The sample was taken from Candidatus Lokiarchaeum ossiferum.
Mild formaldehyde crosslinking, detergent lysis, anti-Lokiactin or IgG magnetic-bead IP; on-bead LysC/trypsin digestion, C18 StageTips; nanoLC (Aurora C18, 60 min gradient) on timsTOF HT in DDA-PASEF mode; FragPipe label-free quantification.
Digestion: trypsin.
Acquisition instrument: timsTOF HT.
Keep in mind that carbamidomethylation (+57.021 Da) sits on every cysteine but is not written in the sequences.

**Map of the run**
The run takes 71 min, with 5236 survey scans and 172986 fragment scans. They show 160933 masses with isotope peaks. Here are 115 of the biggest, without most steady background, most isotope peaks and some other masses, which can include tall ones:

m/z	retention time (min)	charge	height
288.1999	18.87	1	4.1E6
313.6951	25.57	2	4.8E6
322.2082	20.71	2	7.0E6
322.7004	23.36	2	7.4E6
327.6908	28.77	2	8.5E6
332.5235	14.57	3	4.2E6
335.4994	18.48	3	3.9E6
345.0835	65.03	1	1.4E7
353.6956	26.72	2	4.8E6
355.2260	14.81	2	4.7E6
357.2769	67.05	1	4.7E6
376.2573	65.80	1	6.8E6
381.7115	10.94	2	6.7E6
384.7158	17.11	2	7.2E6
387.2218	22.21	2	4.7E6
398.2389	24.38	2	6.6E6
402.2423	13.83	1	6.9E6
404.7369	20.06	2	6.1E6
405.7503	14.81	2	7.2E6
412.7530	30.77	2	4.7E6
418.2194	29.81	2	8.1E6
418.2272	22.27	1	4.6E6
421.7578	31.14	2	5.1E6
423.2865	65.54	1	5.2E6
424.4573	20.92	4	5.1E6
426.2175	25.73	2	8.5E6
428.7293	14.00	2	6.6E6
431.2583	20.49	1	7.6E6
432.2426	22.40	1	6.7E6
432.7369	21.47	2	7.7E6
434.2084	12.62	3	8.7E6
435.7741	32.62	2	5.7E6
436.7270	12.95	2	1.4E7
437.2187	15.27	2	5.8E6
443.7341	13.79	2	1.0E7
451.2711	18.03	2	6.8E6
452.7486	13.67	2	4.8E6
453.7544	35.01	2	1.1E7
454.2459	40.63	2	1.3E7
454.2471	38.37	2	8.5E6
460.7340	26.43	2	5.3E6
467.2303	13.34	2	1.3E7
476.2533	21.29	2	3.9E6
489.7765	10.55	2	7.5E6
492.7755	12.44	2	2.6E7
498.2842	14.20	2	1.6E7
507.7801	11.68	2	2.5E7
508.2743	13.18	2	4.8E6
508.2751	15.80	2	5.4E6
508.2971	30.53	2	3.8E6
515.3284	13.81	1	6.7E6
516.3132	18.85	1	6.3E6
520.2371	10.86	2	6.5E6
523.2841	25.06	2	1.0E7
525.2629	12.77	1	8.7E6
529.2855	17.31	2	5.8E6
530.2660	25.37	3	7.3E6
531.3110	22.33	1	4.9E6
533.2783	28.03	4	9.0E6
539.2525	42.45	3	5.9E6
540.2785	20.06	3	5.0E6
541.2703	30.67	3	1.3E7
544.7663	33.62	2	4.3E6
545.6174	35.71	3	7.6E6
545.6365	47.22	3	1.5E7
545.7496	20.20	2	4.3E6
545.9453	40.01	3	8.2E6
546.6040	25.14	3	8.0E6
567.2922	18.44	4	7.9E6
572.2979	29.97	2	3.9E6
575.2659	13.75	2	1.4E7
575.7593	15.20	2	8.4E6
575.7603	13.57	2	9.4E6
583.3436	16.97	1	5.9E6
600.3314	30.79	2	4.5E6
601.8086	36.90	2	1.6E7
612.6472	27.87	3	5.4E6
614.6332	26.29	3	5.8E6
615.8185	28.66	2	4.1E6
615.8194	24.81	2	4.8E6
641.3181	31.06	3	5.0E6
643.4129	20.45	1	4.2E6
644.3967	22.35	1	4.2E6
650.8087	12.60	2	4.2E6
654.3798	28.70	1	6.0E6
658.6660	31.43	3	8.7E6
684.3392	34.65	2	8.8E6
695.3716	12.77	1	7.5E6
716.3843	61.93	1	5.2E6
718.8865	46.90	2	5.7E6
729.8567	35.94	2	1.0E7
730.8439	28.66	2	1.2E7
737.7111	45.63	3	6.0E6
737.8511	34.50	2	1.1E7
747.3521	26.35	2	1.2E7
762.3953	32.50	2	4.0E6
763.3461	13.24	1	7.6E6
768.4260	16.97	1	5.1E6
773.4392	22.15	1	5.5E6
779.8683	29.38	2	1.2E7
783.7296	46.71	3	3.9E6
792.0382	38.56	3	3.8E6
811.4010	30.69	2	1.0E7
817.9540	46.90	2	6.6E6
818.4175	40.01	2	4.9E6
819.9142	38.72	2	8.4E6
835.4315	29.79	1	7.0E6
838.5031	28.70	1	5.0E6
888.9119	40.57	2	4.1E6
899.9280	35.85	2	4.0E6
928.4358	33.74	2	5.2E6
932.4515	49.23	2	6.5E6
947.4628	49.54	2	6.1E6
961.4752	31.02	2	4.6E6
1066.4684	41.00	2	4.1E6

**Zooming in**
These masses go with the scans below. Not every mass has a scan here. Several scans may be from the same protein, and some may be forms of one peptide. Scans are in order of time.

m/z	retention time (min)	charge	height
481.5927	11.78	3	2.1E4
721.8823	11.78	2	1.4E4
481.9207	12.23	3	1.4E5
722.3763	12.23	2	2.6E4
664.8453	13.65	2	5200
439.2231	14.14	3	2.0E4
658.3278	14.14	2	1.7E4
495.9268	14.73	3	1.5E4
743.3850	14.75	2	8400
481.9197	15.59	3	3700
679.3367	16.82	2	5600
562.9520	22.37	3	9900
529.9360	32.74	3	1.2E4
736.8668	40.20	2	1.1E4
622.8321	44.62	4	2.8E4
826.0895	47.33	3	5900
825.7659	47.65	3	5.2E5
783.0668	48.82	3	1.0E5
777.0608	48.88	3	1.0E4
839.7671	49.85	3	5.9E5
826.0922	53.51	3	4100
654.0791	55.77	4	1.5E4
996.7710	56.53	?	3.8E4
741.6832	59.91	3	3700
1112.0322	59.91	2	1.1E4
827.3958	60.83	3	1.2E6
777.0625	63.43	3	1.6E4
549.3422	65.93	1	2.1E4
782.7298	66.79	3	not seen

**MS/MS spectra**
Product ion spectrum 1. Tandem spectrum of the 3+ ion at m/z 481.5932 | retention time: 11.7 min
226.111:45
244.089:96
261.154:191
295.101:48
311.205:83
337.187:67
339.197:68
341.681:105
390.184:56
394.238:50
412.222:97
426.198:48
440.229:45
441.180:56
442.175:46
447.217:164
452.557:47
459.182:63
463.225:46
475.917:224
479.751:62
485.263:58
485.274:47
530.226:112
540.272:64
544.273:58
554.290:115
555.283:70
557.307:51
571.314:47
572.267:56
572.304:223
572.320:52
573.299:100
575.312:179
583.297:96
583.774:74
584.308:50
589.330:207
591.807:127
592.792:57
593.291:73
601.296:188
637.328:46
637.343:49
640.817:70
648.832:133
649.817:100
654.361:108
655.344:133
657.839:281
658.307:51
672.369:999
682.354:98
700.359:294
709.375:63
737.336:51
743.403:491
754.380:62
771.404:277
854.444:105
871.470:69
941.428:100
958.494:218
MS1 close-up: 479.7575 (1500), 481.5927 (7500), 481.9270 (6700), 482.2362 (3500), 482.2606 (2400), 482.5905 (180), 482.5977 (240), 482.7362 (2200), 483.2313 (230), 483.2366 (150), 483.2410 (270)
Proposed sequence: KLNESQAPKADNK [secure]
Assignments: 261.154 is y2, 447.217 is y4, 575.312 is y5, 672.369 is y6, 743.403 is y7, 871.470 is y8, 958.494 is y9, 479.751 is y9++, 544.273 is y10++, 601.296 is y11++, 657.839 is y12++, 485.274 is b4, 572.304 is b5, 700.359 is b6, 771.404 is b7, 591.807 is b11++, 648.832 is b12++, 557.307 is y5-H2O, 654.361 is y6-H2O, 655.344 is y6-NH3, 854.444 is y8-NH3, 592.792 is y11-NH3++, 339.197 is b3-NH3, 554.290 is b5-H2O, 555.283 is b5-NH3, 682.354 is b6-H2O, 341.681 is b6-H2O++, 754.380 is b7-NH3, 583.297 is b11-NH3++, 475.917 is precursor-NH3+++, 412.222 is int(PKAD), 459.182 is int(NESQ), 593.291 is y11-NH3++ M+1

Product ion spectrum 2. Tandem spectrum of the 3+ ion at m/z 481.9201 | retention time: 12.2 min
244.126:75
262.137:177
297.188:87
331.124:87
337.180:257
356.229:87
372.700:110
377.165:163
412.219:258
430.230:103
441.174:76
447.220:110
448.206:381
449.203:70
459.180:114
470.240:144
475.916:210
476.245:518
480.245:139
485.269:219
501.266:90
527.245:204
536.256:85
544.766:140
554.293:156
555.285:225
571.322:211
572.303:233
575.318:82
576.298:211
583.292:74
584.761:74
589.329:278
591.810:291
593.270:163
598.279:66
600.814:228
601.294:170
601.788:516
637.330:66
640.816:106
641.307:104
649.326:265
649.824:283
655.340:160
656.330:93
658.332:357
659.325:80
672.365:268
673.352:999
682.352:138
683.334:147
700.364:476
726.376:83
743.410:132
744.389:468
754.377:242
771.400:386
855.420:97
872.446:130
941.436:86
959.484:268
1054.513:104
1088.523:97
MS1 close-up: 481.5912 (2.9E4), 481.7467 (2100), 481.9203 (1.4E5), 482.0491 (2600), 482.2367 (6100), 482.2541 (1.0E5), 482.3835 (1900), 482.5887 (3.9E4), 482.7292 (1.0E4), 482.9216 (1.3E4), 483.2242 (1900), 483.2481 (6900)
Compared with scan 1, this peptide measures about 0.98 Da heavier. Recurring here: scan 1's b4, b5, b6, b7 and b11++. Moved by the same mass, divided by the ion's charge: scan 1's b12++ to 649.326, y2 to 262.137, y4 to 448.206, y5 to 576.298, y6 to 673.352.
Proposed sequence: KLNESQAPKADN(deam)K [secure]
Assignments: 262.137 is y2, 377.165 is y3, 448.206 is y4, 576.298 is y5, 673.352 is y6, 337.180 is y6++, 744.389 is y7, 372.700 is y7++, 872.446 is y8, 959.484 is y9, 480.245 is y9++, 1088.523 is y10, 544.766 is y10++, 601.788 is y11++, 658.332 is y12++, 356.229 is b3, 485.269 is b4, 572.303 is b5, 700.364 is b6, 771.400 is b7, 591.810 is b11++, 649.326 is b12++, 655.340 is y6-H2O, 656.330 is y6-NH3, 726.376 is y7-H2O, 855.420 is y8-NH3, 536.256 is y10-NH3++, 593.270 is y11-NH3++, 649.824 is y12-NH3++, 554.293 is b5-H2O, 555.285 is b5-NH3, 682.352 is b6-H2O, 683.334 is b6-NH3, 754.377 is b7-NH3, 583.292 is b11-NH3++, 640.816 is b12-NH3++, 672.365 is a6, 743.410 is a7, 475.916 is precursor-H2O+++, 476.245 is precursor-NH3+++, 331.124 is int(NES), 412.219 is int(PKAD), 527.245 is int(PKADN(deam))

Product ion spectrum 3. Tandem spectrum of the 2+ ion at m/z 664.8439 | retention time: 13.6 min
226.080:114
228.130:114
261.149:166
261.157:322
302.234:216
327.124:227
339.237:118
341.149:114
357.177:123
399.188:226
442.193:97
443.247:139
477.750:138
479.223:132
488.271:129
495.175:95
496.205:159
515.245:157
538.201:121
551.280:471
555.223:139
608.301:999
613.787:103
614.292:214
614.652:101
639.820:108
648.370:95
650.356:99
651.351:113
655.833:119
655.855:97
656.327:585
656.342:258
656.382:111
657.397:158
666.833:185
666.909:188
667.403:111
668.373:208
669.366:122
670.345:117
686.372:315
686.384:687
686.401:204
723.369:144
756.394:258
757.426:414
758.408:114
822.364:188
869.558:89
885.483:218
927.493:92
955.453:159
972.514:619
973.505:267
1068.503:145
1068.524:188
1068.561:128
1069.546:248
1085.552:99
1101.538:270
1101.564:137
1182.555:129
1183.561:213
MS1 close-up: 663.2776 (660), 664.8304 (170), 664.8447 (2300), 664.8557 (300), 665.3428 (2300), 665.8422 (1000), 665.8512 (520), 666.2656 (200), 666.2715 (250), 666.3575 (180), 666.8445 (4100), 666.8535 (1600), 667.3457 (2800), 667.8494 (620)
Proposed sequence: no confident match

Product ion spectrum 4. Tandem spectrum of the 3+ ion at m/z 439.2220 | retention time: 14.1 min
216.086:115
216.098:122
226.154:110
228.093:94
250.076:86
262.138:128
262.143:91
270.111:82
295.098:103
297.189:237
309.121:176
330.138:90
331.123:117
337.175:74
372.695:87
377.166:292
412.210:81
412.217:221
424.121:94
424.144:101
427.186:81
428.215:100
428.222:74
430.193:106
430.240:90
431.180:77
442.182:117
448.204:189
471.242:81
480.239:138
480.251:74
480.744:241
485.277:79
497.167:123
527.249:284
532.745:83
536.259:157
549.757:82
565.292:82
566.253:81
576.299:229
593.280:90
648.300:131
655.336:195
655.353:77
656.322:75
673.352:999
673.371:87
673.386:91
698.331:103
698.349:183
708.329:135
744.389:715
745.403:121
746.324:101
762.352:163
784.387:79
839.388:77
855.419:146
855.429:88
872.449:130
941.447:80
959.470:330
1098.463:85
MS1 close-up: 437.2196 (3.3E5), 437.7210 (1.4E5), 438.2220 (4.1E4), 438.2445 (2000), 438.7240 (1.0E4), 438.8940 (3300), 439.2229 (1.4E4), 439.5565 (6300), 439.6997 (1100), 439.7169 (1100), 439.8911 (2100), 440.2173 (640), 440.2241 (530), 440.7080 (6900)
Compared with scan 2, this peptide measures about 128.09 Da lighter. Shared peaks include that scan's y5, y6, y6++, y7, y7++, y8, y9 and y9++.
Proposed sequence: LNESQAPKADN(deam)K [secure]
Assignments: 262.138 is y2, 377.166 is y3, 448.204 is y4, 576.299 is y5, 673.352 is y6, 337.175 is y6++, 744.389 is y7, 372.695 is y7++, 872.449 is y8, 959.470 is y9, 480.239 is y9++, 430.193 is y4-H2O, 431.180 is y4-NH3, 655.336 is y6-H2O, 656.322 is y6-NH3, 855.419 is y8-NH3, 428.215 is y8-NH3++, 471.242 is y9-H2O++, 536.259 is y10-NH3++, 593.280 is y11-NH3++, 427.186 is b4-NH3, 216.098 is int(SQ), 226.154 is int(PK), 331.123 is int(NES), 412.217 is int(PKAD), 527.249 is int(PKADN(deam))

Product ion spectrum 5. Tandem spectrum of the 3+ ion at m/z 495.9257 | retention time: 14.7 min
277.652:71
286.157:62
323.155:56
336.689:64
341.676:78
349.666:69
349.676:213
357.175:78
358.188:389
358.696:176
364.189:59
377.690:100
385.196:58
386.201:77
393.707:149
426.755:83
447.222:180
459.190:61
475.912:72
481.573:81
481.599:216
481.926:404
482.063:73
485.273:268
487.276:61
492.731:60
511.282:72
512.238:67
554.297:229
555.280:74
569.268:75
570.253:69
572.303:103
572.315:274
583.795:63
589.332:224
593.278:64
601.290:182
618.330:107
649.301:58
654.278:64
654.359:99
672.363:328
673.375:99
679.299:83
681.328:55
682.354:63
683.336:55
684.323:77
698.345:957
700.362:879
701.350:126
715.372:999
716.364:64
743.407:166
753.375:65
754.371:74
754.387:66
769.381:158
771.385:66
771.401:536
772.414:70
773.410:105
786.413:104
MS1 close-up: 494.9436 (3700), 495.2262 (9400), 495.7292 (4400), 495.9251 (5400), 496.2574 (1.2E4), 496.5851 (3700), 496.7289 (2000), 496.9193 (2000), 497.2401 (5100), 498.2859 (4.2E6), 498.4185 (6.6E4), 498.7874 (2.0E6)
Relative to scan 1, the neutral mass is about 43.00 Da heavier. Shared peaks include that scan's b4, b5, b6, b7 and y4. Shifted by that mass: that scan's y6 to 715.372, y7 to 786.413.
Proposed sequence: KLNESQAPK(carb)ADNK [probable]; alternatively KLNESQAPKADNK(carb) [outside chance]
Positional isomers that this scan does not fully resolve.
Assignments for the leading candidate: 447.222 is y4, 618.330 is y5, 715.372 is y6, 358.188 is y6++, 786.413 is y7, 393.707 is y7++, 485.273 is b4, 572.303 is b5, 700.362 is b6, 771.401 is b7, 386.201 is b7++, 601.290 is y5-NH3, 698.345 is y6-NH3, 349.676 is y6-NH3++, 769.381 is y7-NH3, 385.196 is y7-NH3++, 492.731 is y9-NH3++, 554.297 is b5-H2O, 555.280 is b5-NH3, 277.652 is b5-H2O++, 682.354 is b6-H2O, 683.336 is b6-NH3, 341.676 is b6-H2O++, 753.375 is b7-H2O, 754.371 is b7-NH3, 377.690 is b7-NH3++, 511.282 is b9-H2O++, 672.363 is a6, 743.407 is a7, 357.175 is int(LNE), 569.268 is int(PK(carb)ADN)

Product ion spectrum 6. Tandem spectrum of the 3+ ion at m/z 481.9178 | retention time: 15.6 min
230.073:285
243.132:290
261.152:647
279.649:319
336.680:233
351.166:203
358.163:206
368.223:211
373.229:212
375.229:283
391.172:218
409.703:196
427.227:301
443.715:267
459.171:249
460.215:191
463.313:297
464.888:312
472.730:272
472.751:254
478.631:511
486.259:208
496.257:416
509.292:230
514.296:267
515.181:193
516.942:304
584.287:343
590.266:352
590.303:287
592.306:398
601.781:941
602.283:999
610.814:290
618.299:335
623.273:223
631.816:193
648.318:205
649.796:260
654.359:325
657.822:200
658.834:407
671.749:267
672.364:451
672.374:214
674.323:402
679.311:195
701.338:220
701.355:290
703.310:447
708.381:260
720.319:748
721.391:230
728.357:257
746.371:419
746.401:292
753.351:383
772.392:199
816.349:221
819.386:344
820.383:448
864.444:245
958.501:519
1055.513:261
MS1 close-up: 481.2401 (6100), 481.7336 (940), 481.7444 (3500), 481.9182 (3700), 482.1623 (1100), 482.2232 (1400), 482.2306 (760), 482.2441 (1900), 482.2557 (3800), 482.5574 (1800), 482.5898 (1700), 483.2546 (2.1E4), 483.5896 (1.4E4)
Proposed sequence: not identified

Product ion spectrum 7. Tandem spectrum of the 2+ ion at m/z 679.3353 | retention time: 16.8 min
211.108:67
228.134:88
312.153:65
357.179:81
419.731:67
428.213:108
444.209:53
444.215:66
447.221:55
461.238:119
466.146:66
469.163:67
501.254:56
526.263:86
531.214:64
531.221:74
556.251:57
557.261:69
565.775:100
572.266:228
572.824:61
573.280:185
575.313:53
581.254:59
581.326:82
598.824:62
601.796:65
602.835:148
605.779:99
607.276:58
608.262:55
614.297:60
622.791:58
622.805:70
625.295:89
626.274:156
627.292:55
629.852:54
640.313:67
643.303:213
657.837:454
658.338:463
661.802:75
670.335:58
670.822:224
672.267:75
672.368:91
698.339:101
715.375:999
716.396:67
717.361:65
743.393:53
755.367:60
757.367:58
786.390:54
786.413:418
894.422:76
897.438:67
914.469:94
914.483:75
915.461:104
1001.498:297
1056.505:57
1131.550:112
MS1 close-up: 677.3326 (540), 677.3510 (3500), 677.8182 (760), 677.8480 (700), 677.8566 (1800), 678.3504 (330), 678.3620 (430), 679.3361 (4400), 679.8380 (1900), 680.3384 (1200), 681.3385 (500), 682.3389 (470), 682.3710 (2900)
Against scan 5, this peptide measures about 128.10 Da lighter. Recurring here: that scan's y4, y6 and y7. Moved by the same mass: scan 5's b4 to 357.179 (b3 here), b5 to 444.209 (b4 here), b6 to 572.266 (b5 here), b7 to 643.303 (b6 here).
Proposed sequence: LNESQAPK(carb)ADNK [favoured]
Assignments: 447.221 is y4, 715.375 is y6, 786.413 is y7, 914.469 is y8, 1001.498 is y9, 501.254 is y9++, 565.775 is y10++, 622.791 is y11++, 228.134 is b2, 357.179 is b3, 444.209 is b4, 572.266 is b5, 643.303 is b6, 698.339 is y6-NH3, 897.438 is y8-NH3, 557.261 is y10-NH3++, 211.108 is b2-NH3, 625.295 is b6-H2O, 626.274 is b6-NH3, 894.422 is b8-NH3, 670.335 is precursor-H2O++, 670.822 is precursor-NH3++

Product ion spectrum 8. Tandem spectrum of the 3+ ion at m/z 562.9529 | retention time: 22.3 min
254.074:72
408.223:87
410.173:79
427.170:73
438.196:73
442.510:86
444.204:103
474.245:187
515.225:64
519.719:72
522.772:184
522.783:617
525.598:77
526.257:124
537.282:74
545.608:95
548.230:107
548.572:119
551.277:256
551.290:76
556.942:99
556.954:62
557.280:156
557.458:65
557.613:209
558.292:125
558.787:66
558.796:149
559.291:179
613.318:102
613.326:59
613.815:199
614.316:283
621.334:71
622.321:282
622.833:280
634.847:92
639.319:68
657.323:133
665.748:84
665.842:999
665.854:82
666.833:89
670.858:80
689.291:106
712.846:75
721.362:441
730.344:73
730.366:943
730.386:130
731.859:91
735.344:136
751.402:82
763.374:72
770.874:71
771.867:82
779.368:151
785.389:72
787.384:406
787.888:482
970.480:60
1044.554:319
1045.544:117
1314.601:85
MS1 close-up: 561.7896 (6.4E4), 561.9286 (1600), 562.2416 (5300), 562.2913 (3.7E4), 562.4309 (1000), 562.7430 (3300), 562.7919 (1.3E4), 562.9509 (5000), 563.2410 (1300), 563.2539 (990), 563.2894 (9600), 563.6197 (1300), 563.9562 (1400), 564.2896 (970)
Against scan 4, the neutral mass is about 371.19 Da heavier. Moved by the same mass, divided by the ion's charge: that scan's y6 to 1044.554 (y9 here), y6++ to 522.772 (y9++ here), y7++ to 558.292 (y10++ here), y9++ to 665.842 (y12++ here).
Proposed sequence: LNESQAPKADN(-nh3)KFNK [uncertain]
Assignments: 408.223 is y3, 474.245 is y8++, 1044.554 is y9, 522.772 is y9++, 558.292 is y10++, 622.321 is y11++, 665.842 is y12++, 730.366 is y13++, 787.384 is y14++, 444.204 is b4, 770.874 is b14++, 730.344 is y6-H2O, 613.318 is y11-H2O++, 613.815 is y11-NH3++, 657.323 is y12-NH3++, 721.362 is y13-H2O++, 556.954 is precursor-H2O+++, 557.280 is precursor-NH3+++, 557.613 is precursor-NH3+++ M+1, 558.796 is y10++ M+1, 614.316 is y11-NH3++ M+1, 787.888 is y14++ M+1

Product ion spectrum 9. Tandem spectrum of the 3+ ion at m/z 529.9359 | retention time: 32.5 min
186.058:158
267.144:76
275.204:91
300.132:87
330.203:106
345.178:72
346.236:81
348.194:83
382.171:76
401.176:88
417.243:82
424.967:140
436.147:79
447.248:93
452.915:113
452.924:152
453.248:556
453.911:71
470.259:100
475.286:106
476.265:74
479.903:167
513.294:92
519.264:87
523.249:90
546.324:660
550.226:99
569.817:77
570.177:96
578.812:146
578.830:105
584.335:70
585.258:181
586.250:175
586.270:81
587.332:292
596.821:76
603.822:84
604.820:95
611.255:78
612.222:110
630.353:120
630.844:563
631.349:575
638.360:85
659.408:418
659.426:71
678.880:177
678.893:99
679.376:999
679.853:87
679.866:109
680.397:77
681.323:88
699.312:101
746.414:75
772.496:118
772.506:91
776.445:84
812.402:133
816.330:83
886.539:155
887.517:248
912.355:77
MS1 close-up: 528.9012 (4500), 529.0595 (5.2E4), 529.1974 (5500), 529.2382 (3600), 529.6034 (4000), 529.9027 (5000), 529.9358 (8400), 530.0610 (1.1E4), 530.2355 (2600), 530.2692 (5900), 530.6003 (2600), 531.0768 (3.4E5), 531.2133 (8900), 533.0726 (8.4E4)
Proposed sequence: DDPSQSAN(deam)LLAEAKK [uncertain]; alternatively DDPSQ(deam)SANLLAEAKK [outside chance]; alternatively DDPSQSANLLAEAKK as its M+1 isotope [outside chance]
Assignments for the leading candidate: 275.204 is y2, 475.286 is y4, 546.324 is y5, 659.408 is y6, 330.203 is y6++, 772.496 is y7, 887.517 is y8, 587.332 is y11++, 630.844 is y12++, 679.376 is y13++, 453.248 is y13+++, 578.812 is y11-NH3++, 612.222 is b6-H2O, 912.355 is b9-NH3, 586.250 is int(PSQSAN(deam)), 631.349 is y12++ M+1

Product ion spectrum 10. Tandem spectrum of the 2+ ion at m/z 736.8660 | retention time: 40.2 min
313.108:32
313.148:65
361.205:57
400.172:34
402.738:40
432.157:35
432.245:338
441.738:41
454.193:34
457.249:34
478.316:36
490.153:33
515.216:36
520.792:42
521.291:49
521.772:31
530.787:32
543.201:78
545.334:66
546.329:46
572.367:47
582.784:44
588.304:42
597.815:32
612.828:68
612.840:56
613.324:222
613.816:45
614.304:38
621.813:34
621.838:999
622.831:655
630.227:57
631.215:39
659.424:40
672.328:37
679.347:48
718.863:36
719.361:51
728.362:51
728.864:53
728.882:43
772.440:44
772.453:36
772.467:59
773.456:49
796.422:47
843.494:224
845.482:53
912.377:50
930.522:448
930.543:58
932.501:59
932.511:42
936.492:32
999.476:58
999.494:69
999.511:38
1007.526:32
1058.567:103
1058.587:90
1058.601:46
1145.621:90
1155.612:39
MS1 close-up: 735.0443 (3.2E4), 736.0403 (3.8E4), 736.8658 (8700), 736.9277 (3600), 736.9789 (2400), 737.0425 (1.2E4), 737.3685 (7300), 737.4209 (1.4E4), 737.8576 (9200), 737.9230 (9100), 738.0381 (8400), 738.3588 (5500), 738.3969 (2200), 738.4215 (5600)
Proposed sequence: DDPSQSANLLAE(me)AK [favoured]; alternatively DDPSQSANLLAEAK(me) [outside chance]
Positional isomers that this scan does not fully resolve.
Assignments for the leading candidate: 361.205 is y3, 432.245 is y4, 545.334 is y5, 772.453 is y7, 843.494 is y8, 930.522 is y9, 1058.587 is y10, 1145.621 is y11, 621.838 is y12++, 679.347 is y13++, 543.201 is b5, 630.227 is b6, 457.249 is y9-NH3++, 520.792 is y10-H2O++, 521.291 is y10-NH3++, 612.828 is y12-H2O++, 613.324 is y12-NH3++, 728.362 is precursor-NH3++, 313.148 is int(PSQ), 728.864 is precursor-NH3++ M+1

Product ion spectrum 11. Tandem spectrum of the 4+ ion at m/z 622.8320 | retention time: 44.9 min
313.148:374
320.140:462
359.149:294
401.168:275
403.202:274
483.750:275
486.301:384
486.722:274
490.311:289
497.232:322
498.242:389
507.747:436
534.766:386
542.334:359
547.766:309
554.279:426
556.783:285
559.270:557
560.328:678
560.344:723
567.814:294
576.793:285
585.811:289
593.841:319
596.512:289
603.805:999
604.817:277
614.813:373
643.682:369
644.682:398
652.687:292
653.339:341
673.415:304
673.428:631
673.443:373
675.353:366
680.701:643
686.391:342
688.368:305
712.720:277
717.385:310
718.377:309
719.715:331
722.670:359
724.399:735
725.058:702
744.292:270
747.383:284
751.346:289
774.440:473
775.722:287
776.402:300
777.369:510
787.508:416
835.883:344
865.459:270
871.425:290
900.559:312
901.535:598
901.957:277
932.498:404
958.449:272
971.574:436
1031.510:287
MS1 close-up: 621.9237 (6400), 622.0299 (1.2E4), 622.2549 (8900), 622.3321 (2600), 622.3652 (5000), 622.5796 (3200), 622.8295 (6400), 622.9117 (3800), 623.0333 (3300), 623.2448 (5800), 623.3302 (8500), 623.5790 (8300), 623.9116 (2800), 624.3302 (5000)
Proposed sequence: NGFIQSLKDDPSQSANLLAEAK(me)K [outside chance]; alternatively NGFIQSLKDDPSQSANLLAE(me)AKK [outside chance]
Positional isomers that this scan does not fully resolve.
Assignments for the leading candidate: 560.344 is y5, 673.428 is y6, 900.559 is y8, 486.301 is y9++, 593.841 is y11++, 643.682 is y18+++, 542.334 is y5-H2O

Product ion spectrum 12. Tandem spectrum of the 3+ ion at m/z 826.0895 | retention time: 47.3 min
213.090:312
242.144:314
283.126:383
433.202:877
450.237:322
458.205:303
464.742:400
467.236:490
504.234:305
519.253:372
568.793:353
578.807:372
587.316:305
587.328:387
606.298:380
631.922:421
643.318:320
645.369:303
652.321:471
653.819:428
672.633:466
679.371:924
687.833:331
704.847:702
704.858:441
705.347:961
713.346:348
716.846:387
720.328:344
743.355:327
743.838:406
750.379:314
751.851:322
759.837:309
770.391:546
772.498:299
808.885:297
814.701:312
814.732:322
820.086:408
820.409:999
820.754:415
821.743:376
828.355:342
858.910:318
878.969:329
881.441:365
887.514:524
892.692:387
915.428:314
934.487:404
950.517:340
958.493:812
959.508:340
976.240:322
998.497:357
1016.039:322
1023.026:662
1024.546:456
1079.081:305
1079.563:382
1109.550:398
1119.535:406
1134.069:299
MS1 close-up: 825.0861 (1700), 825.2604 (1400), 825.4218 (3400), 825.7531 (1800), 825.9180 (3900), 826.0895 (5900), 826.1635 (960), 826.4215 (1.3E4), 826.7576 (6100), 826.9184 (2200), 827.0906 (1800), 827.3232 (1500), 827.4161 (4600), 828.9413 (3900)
Proposed sequence: unassigned

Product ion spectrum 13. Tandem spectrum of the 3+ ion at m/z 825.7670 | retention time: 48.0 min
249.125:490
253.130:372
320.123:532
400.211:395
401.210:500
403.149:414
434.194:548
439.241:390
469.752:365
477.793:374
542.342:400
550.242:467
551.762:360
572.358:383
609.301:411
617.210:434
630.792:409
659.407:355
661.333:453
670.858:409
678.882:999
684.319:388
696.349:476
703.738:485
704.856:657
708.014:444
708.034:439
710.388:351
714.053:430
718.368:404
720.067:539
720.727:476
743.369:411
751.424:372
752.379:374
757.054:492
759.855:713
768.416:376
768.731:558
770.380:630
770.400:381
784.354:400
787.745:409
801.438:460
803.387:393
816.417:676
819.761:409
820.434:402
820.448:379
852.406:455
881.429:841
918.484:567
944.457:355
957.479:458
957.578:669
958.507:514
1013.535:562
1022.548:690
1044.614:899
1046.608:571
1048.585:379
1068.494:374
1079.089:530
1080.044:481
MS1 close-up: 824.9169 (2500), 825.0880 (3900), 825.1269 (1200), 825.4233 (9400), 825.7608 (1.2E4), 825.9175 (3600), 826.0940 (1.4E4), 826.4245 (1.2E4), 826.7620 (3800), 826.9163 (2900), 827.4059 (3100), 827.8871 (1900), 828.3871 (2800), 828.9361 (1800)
Proposed sequence: N(deam)GFIQSLKDDPSQSANLLAEAKK [outside chance]; alternatively NGFIQ(deam)SLKDDPSQSANLLAEAKK [outside chance]
Positional isomers that this scan does not fully resolve.
Assignments for the leading candidate: 659.407 is y6, 957.578 is y9, 1044.614 is y10, 678.882 is y13++, 768.416 is y21+++, 320.123 is b3, 759.855 is b14++, 852.406 is b16++, 1013.535 is y19-NH3++, 743.369 is b7-H2O, 551.762 is b10-NH3++, 819.761 is precursor-H2O+++

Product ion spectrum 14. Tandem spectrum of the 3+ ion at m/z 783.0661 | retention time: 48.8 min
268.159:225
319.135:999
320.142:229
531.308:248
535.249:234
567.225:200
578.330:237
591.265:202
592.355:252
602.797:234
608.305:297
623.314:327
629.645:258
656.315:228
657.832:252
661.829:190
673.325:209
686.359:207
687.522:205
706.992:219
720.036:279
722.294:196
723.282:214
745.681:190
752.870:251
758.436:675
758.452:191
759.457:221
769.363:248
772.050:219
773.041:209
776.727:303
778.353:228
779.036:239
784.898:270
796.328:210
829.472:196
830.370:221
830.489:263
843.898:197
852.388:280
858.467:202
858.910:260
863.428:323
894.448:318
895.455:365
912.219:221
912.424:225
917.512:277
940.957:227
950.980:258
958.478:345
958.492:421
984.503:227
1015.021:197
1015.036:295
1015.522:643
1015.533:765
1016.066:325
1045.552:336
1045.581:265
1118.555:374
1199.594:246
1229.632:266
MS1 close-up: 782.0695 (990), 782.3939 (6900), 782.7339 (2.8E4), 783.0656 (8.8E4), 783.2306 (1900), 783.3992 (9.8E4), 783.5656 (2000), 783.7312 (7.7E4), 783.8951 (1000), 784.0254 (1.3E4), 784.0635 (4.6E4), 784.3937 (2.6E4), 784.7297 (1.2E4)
Proposed sequence: NGFIQSLKDDPSQ(deam)SANLLAEAK [probable]
Assignments: 531.308 is y5, 758.436 is y7, 829.472 is y8, 1045.552 is y10, 1229.632 is y12, 894.448 is y17++, 958.478 is y18++, 1015.021 is y19++, 319.135 is b3, 1118.555 is b10, 608.305 is b11++, 852.388 is b16++

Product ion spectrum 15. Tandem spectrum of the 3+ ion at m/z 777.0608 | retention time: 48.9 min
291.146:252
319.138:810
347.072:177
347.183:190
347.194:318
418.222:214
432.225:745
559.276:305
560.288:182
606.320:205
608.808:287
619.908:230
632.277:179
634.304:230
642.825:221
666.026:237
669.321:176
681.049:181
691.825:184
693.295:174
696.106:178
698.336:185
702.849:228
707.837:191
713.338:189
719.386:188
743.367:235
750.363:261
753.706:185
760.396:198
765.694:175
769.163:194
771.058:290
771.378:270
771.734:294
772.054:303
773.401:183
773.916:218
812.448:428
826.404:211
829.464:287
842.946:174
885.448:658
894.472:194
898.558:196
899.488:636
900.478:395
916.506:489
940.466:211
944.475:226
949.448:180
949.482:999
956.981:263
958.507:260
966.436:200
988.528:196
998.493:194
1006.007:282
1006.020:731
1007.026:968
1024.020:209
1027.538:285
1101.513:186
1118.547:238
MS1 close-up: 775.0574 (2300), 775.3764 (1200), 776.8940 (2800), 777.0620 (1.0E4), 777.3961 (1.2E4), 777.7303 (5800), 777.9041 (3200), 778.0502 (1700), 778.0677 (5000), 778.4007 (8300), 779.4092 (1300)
Proposed sequence: unassigned

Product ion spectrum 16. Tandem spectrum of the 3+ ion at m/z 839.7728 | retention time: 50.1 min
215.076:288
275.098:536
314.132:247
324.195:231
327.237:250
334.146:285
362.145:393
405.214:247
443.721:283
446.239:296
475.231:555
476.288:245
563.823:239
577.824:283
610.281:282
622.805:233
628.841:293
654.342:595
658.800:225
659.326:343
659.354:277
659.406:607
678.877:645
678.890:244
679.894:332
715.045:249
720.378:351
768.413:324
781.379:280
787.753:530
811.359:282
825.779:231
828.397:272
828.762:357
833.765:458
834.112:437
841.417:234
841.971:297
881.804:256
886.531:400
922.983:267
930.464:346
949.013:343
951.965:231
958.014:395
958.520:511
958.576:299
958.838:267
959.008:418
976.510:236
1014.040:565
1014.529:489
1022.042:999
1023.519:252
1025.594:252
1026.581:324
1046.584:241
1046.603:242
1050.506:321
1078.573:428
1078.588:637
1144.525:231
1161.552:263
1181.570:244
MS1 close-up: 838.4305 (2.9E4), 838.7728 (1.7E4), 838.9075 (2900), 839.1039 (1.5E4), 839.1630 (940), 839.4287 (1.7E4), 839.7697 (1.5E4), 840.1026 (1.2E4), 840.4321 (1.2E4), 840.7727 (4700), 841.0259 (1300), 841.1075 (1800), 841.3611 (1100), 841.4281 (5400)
Proposed sequence: (carb)-NGFIQSLKDDPSQSANLLAEAKK [outside chance]
Assignments: 659.406 is y6, 886.531 is y8, 678.877 is y13++, 958.014 is y18++, 1022.042 is y19++, 1078.588 is y20++, 768.413 is y21+++, 215.076 is b2, 362.145 is b3, 475.231 is b4, 1161.552 is b10, 1026.581 is y10-H2O, 577.824 is y11-H2O++, 949.013 is y18-H2O++, 1144.525 is b10-NH3, 334.146 is a3, 833.765 is precursor-H2O+++, 446.239 is int(GFIQ), 958.520 is y18++ M+1

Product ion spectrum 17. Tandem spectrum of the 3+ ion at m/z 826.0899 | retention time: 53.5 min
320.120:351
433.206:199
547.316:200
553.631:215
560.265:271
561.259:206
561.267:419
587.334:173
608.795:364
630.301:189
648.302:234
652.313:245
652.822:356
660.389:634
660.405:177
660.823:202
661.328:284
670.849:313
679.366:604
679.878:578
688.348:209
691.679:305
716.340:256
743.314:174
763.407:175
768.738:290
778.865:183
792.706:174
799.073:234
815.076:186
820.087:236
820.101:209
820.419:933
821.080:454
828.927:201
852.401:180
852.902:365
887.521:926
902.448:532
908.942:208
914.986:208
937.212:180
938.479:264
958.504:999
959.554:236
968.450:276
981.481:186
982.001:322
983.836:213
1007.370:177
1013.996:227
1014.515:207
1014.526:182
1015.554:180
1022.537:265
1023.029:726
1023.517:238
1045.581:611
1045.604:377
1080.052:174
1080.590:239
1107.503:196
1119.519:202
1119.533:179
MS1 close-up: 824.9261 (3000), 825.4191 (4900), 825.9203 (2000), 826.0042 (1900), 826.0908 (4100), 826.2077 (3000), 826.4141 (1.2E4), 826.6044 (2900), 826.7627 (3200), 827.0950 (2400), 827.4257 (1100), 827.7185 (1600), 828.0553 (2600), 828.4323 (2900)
Proposed sequence: N(deam)GFIQSLKDDPSQSAN(deam)LLAEAKK [probable]
Assignments: 887.521 is y8, 1045.581 is y10, 587.334 is y11++, 679.366 is y13++, 914.986 is y17++, 958.504 is y18++, 1022.537 is y19++, 768.738 is y21+++, 320.120 is b3, 433.206 is b4, 561.267 is b5, 648.302 is b6, 1119.533 is b10, 560.265 is b10++, 608.795 is b11++, 652.313 is b12++, 716.340 is b13++, 852.902 is b16++, 670.849 is y13-NH3++, 630.301 is b6-H2O, 820.087 is precursor-H2O+++, 820.419 is precursor-NH3+++

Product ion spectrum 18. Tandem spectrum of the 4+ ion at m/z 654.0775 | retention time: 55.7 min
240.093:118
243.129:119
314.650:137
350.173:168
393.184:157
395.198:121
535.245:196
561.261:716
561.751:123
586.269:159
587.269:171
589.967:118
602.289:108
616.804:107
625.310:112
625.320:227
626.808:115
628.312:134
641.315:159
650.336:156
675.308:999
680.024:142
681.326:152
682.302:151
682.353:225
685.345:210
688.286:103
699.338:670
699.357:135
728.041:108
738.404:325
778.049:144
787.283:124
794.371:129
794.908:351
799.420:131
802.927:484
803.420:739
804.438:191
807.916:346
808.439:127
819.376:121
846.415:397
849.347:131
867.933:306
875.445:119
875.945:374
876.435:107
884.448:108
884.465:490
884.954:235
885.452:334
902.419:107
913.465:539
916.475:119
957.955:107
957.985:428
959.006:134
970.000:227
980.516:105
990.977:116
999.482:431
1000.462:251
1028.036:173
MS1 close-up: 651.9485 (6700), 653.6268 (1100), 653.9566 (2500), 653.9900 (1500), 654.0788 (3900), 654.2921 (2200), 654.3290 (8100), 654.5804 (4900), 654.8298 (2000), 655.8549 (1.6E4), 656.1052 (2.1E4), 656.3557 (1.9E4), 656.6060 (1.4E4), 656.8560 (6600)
Proposed sequence: KEQQNAFYEILHLPNLNEEQR [secure]
Assignments: 561.261 is y4, 675.308 is y5, 902.419 is y7, 999.482 is y8, 625.320 is y10++, 738.404 is y12++, 802.927 is y13++, 884.448 is y14++, 589.967 is y14+++, 957.985 is y15++, 628.312 is b5, 314.650 is b5++, 699.338 is b6, 350.173 is b6++, 846.415 is b7, 807.916 is b13++, 913.465 is b15++, 970.000 is b16++, 728.041 is b18+++, 616.804 is y10-NH3++, 875.445 is y14-H2O++, 875.945 is y14-NH3++, 681.326 is b6-H2O, 682.302 is b6-NH3, 799.420 is b13-NH3++

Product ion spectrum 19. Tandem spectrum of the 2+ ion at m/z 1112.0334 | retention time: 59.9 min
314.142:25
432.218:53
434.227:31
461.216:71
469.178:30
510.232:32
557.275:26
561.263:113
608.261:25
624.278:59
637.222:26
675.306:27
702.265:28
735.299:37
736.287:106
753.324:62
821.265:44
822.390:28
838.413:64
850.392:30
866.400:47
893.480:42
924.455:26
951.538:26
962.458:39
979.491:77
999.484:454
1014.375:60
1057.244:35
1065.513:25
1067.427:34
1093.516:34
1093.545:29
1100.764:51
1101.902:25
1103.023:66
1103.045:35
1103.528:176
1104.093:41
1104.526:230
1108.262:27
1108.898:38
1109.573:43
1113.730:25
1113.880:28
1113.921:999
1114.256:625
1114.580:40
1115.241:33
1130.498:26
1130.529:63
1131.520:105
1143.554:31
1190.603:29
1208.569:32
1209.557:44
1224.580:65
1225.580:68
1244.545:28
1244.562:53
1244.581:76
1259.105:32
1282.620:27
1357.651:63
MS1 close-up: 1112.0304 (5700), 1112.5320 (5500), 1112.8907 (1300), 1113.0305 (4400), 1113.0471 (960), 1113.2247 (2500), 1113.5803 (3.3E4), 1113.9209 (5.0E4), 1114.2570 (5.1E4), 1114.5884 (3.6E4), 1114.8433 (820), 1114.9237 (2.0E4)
Proposed sequence: QNAFYEILNMPNLNEEQR [secure]
Assignments: 432.218 is y3, 561.263 is y4, 675.306 is y5, 999.484 is y8, 1130.529 is y9, 1244.562 is y10, 1357.651 is y11, 314.142 is b3, 461.216 is b4, 624.278 is b5, 753.324 is b6, 866.400 is b7, 979.491 is b8, 1093.545 is b9, 1224.580 is b10, 735.299 is b6-H2O, 736.287 is b6-NH3, 962.458 is b8-NH3, 838.413 is a7, 1103.023 is precursor-H2O++, 1103.528 is precursor-NH3++, 1225.580 is b10 M+1

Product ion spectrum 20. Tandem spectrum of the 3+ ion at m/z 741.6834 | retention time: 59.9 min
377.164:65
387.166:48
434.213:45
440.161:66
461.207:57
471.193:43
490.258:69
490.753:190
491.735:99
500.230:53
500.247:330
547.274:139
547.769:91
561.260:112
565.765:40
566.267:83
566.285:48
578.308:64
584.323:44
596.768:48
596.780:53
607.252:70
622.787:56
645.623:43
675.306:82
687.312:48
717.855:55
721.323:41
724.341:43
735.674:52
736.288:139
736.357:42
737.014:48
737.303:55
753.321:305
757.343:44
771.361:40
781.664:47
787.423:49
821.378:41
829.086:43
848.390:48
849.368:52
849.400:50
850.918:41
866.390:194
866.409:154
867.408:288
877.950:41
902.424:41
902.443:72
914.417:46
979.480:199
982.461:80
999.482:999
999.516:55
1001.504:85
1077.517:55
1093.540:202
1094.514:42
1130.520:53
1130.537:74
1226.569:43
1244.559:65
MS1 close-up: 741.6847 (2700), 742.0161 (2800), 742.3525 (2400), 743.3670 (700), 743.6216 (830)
The same neutral mass as scan 19, at another charge and at about the same time. Shared peaks include that scan's b7, b8, b9, y4, y5, y8, y9 and y10.
Proposed sequence: QNAFYEILNMPNLNEEQR [secure]
Assignments: 561.260 is y4, 675.306 is y5, 902.424 is y7, 999.482 is y8, 500.247 is y8++, 1130.520 is y9, 565.765 is y9++, 1244.559 is y10, 622.787 is y10++, 461.207 is b4, 753.321 is b6, 866.409 is b7, 979.480 is b8, 1093.540 is b9, 771.361 is y6-NH3, 982.461 is y8-NH3, 491.735 is y8-NH3++, 1226.569 is y10-H2O, 607.252 is b5-NH3, 736.288 is b6-NH3, 848.390 is b7-H2O, 849.368 is b7-NH3, 735.674 is precursor-H2O+++, 849.400 is b7-H2O M+1

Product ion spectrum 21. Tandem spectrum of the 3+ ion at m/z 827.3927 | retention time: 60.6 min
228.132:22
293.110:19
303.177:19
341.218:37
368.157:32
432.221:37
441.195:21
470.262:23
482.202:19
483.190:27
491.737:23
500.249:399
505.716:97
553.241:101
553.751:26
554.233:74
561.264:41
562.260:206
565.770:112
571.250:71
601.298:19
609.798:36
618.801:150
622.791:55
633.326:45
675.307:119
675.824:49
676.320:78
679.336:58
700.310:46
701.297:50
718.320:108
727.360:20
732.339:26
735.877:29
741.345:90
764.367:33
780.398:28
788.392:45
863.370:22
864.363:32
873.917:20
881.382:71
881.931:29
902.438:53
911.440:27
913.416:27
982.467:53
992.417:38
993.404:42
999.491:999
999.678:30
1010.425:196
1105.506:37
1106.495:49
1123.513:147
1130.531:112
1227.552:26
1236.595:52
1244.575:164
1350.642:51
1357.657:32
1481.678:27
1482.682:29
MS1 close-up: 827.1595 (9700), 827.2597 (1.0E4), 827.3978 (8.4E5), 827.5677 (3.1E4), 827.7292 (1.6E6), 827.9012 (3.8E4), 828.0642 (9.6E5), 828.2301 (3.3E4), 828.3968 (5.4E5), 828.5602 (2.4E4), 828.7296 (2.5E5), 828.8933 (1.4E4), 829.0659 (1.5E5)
Relative to scan 19, the neutral mass is about 257.10 Da heavier. Recurring here: that scan's y3, y4, y5, y8, y9, y10 and y11. Shifted by that mass: scan 19's b3 to 571.250 (b5 here), b4 to 718.320 (b6 here), b5 to 881.382 (b7 here), b6 to 1010.425 (b8 here), b7 to 1123.513 (b9 here).
Proposed sequence: EQQNAFYEILNMPNLNEEQR [secure]
Assignments: 303.177 is y2, 432.221 is y3, 561.264 is y4, 675.307 is y5, 788.392 is y6, 902.438 is y7, 999.491 is y8, 500.249 is y8++, 1130.531 is y9, 565.770 is y9++, 1244.575 is y10, 622.791 is y10++, 1357.657 is y11, 679.336 is y11++, 735.877 is y12++, 881.931 is y14++, 571.250 is b5, 718.320 is b6, 881.382 is b7, 1010.425 is b8, 1123.513 is b9, 1236.595 is b10, 1350.642 is b11, 1481.678 is b12, 982.467 is y8-NH3, 491.737 is y8-NH3++, 1227.552 is y10-NH3, 727.360 is y12-NH3++, 368.157 is b3-H2O, 482.202 is b4-H2O, 483.190 is b4-NH3, 553.241 is b5-H2O, 700.310 is b6-H2O, 701.297 is b6-NH3, 863.370 is b7-H2O, 864.363 is b7-NH3, 992.417 is b8-H2O, 993.404 is b8-NH3, 1105.506 is b9-H2O, 1106.495 is b9-NH3, 341.218 is int(ILN), 470.262 is int(EILN), 1482.682 is b12 M+1

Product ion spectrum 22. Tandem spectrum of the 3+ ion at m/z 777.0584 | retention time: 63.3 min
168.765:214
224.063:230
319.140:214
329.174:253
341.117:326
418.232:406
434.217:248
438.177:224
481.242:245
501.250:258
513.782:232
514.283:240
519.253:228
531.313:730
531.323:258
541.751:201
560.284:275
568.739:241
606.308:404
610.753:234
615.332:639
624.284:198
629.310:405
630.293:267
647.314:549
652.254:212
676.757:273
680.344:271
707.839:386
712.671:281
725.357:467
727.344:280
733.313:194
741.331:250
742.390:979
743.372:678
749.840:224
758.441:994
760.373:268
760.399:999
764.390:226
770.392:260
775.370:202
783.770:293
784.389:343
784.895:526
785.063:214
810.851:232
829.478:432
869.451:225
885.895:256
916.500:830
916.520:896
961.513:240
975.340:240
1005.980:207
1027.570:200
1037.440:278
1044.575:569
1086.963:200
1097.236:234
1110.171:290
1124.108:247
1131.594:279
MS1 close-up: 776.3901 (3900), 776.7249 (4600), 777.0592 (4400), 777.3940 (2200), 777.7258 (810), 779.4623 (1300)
Proposed sequence: not identified

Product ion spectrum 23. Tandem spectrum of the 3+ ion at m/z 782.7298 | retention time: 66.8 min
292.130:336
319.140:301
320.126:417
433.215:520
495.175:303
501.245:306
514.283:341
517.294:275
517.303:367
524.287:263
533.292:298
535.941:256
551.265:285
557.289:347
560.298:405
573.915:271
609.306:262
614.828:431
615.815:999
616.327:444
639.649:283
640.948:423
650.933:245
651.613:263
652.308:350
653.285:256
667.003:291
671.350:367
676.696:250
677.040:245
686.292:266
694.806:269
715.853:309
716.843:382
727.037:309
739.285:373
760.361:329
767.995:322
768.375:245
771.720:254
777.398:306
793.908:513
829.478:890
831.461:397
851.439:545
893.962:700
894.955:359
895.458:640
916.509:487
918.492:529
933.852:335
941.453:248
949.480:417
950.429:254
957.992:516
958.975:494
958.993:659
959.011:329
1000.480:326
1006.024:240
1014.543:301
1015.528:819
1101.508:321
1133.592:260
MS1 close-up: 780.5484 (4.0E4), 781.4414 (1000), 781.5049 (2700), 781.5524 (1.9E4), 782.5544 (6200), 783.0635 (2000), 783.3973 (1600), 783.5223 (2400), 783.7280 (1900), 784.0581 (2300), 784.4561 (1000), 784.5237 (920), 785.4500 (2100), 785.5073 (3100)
Relative to scan 14, the neutral mass is about 1.01 Da lighter. The peaks in common include scan 14's b3 and y8. Moved by the same mass, divided by the ion's charge: that scan's y17++ to 893.962, y18++ to 957.992.
Proposed sequence: NGFIQSLKDDPSQSANLLAEAK [probable]
Assignments: 829.478 is y8, 916.509 is y9, 614.828 is y12++, 793.908 is y15++, 893.962 is y17++, 957.992 is y18++, 1014.543 is y19++, 676.696 is y19+++, 319.140 is b3, 715.853 is b13++, 514.283 is y5-NH3, 949.480 is y18-NH3++, 1006.024 is y19-NH3++, 551.265 is b10-NH3++

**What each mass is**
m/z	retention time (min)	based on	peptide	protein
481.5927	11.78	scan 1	KLNESQAPKADNK	spa of Staphylococcus aureus, a contaminant
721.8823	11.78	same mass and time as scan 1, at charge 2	KLNESQAPKADNK	spa of Staphylococcus aureus, a contaminant
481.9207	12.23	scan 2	KLNESQAPKADN(deam)K	spa of Staphylococcus aureus, a contaminant
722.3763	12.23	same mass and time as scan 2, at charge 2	KLNESQAPKADN(deam)K	spa of Staphylococcus aureus, a contaminant
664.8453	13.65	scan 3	unassigned	-
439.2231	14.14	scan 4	LNESQAPKADN(deam)K	spa of Staphylococcus aureus, a contaminant
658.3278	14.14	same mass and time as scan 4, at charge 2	LNESQAPKADN(deam)K	spa of Staphylococcus aureus, a contaminant
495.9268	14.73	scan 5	KLNESQAPK(carb)ADNK (site uncertain)	spa of Staphylococcus aureus, a contaminant
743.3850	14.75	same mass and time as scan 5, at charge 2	KLNESQAPK(carb)ADNK (site uncertain)	spa of Staphylococcus aureus, a contaminant
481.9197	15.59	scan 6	unassigned	-
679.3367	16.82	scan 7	LNESQAPK(carb)ADNK (uncertain)	spa of Staphylococcus aureus, a contaminant, if the peptide is right
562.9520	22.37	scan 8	LNESQAPKADN(-nh3)KFNK (uncertain)	spa of Staphylococcus aureus, a contaminant, if the peptide is right
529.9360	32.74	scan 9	DDPSQSAN(deam)LLAEAKK (modification uncertain)	spa of Staphylococcus aureus, a contaminant
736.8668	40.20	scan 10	DDPSQSANLLAE(me)AK (site uncertain)	spa of Staphylococcus aureus, a contaminant
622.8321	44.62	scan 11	NGFIQSLKDDPSQSANLLAEAK(me)K (only a guess)	spa of Staphylococcus aureus, a contaminant, if the peptide is right
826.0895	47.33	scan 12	unassigned	-
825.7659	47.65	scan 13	N(deam)GFIQSLKDDPSQSANLLAEAKK (only a guess)	spa of Staphylococcus aureus, a contaminant, if the peptide is right
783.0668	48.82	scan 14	NGFIQSLKDDPSQ(deam)SANLLAEAK	spa of Staphylococcus aureus, a contaminant
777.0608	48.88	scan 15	unassigned	-
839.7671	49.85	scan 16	(carb)-NGFIQSLKDDPSQSANLLAEAKK (only a guess)	spa of Staphylococcus aureus, a contaminant, if the peptide is right
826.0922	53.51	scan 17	N(deam)GFIQSLKDDPSQSAN(deam)LLAEAKK	spa of Staphylococcus aureus, a contaminant
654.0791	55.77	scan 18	KEQQNAFYEILHLPNLNEEQR	spa of Staphylococcus aureus, a contaminant
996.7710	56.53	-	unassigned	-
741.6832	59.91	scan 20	QNAFYEILNMPNLNEEQR	spa of Staphylococcus aureus, a contaminant
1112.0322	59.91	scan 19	QNAFYEILNMPNLNEEQR	spa of Staphylococcus aureus, a contaminant
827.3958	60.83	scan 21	EQQNAFYEILNMPNLNEEQR	spa of Staphylococcus aureus, a contaminant
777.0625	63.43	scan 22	unassigned	-
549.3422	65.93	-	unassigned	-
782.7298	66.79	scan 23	NGFIQSLKDDPSQSANLLAEAK	spa of Staphylococcus aureus, a contaminant

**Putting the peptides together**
- Scans 1, 2, 4, 5, 9, 10, 14, 17, 18, 19, 20, 21 and 23: 9 peptides of Immunoglobulin G-binding protein A (spa, P38507, Staphylococcus aureus), a common contaminant. These scans cover residues 161-215 and 218-238 of its 508 residues. Scans 7, 8, 11, 13 and 16 may belong here too.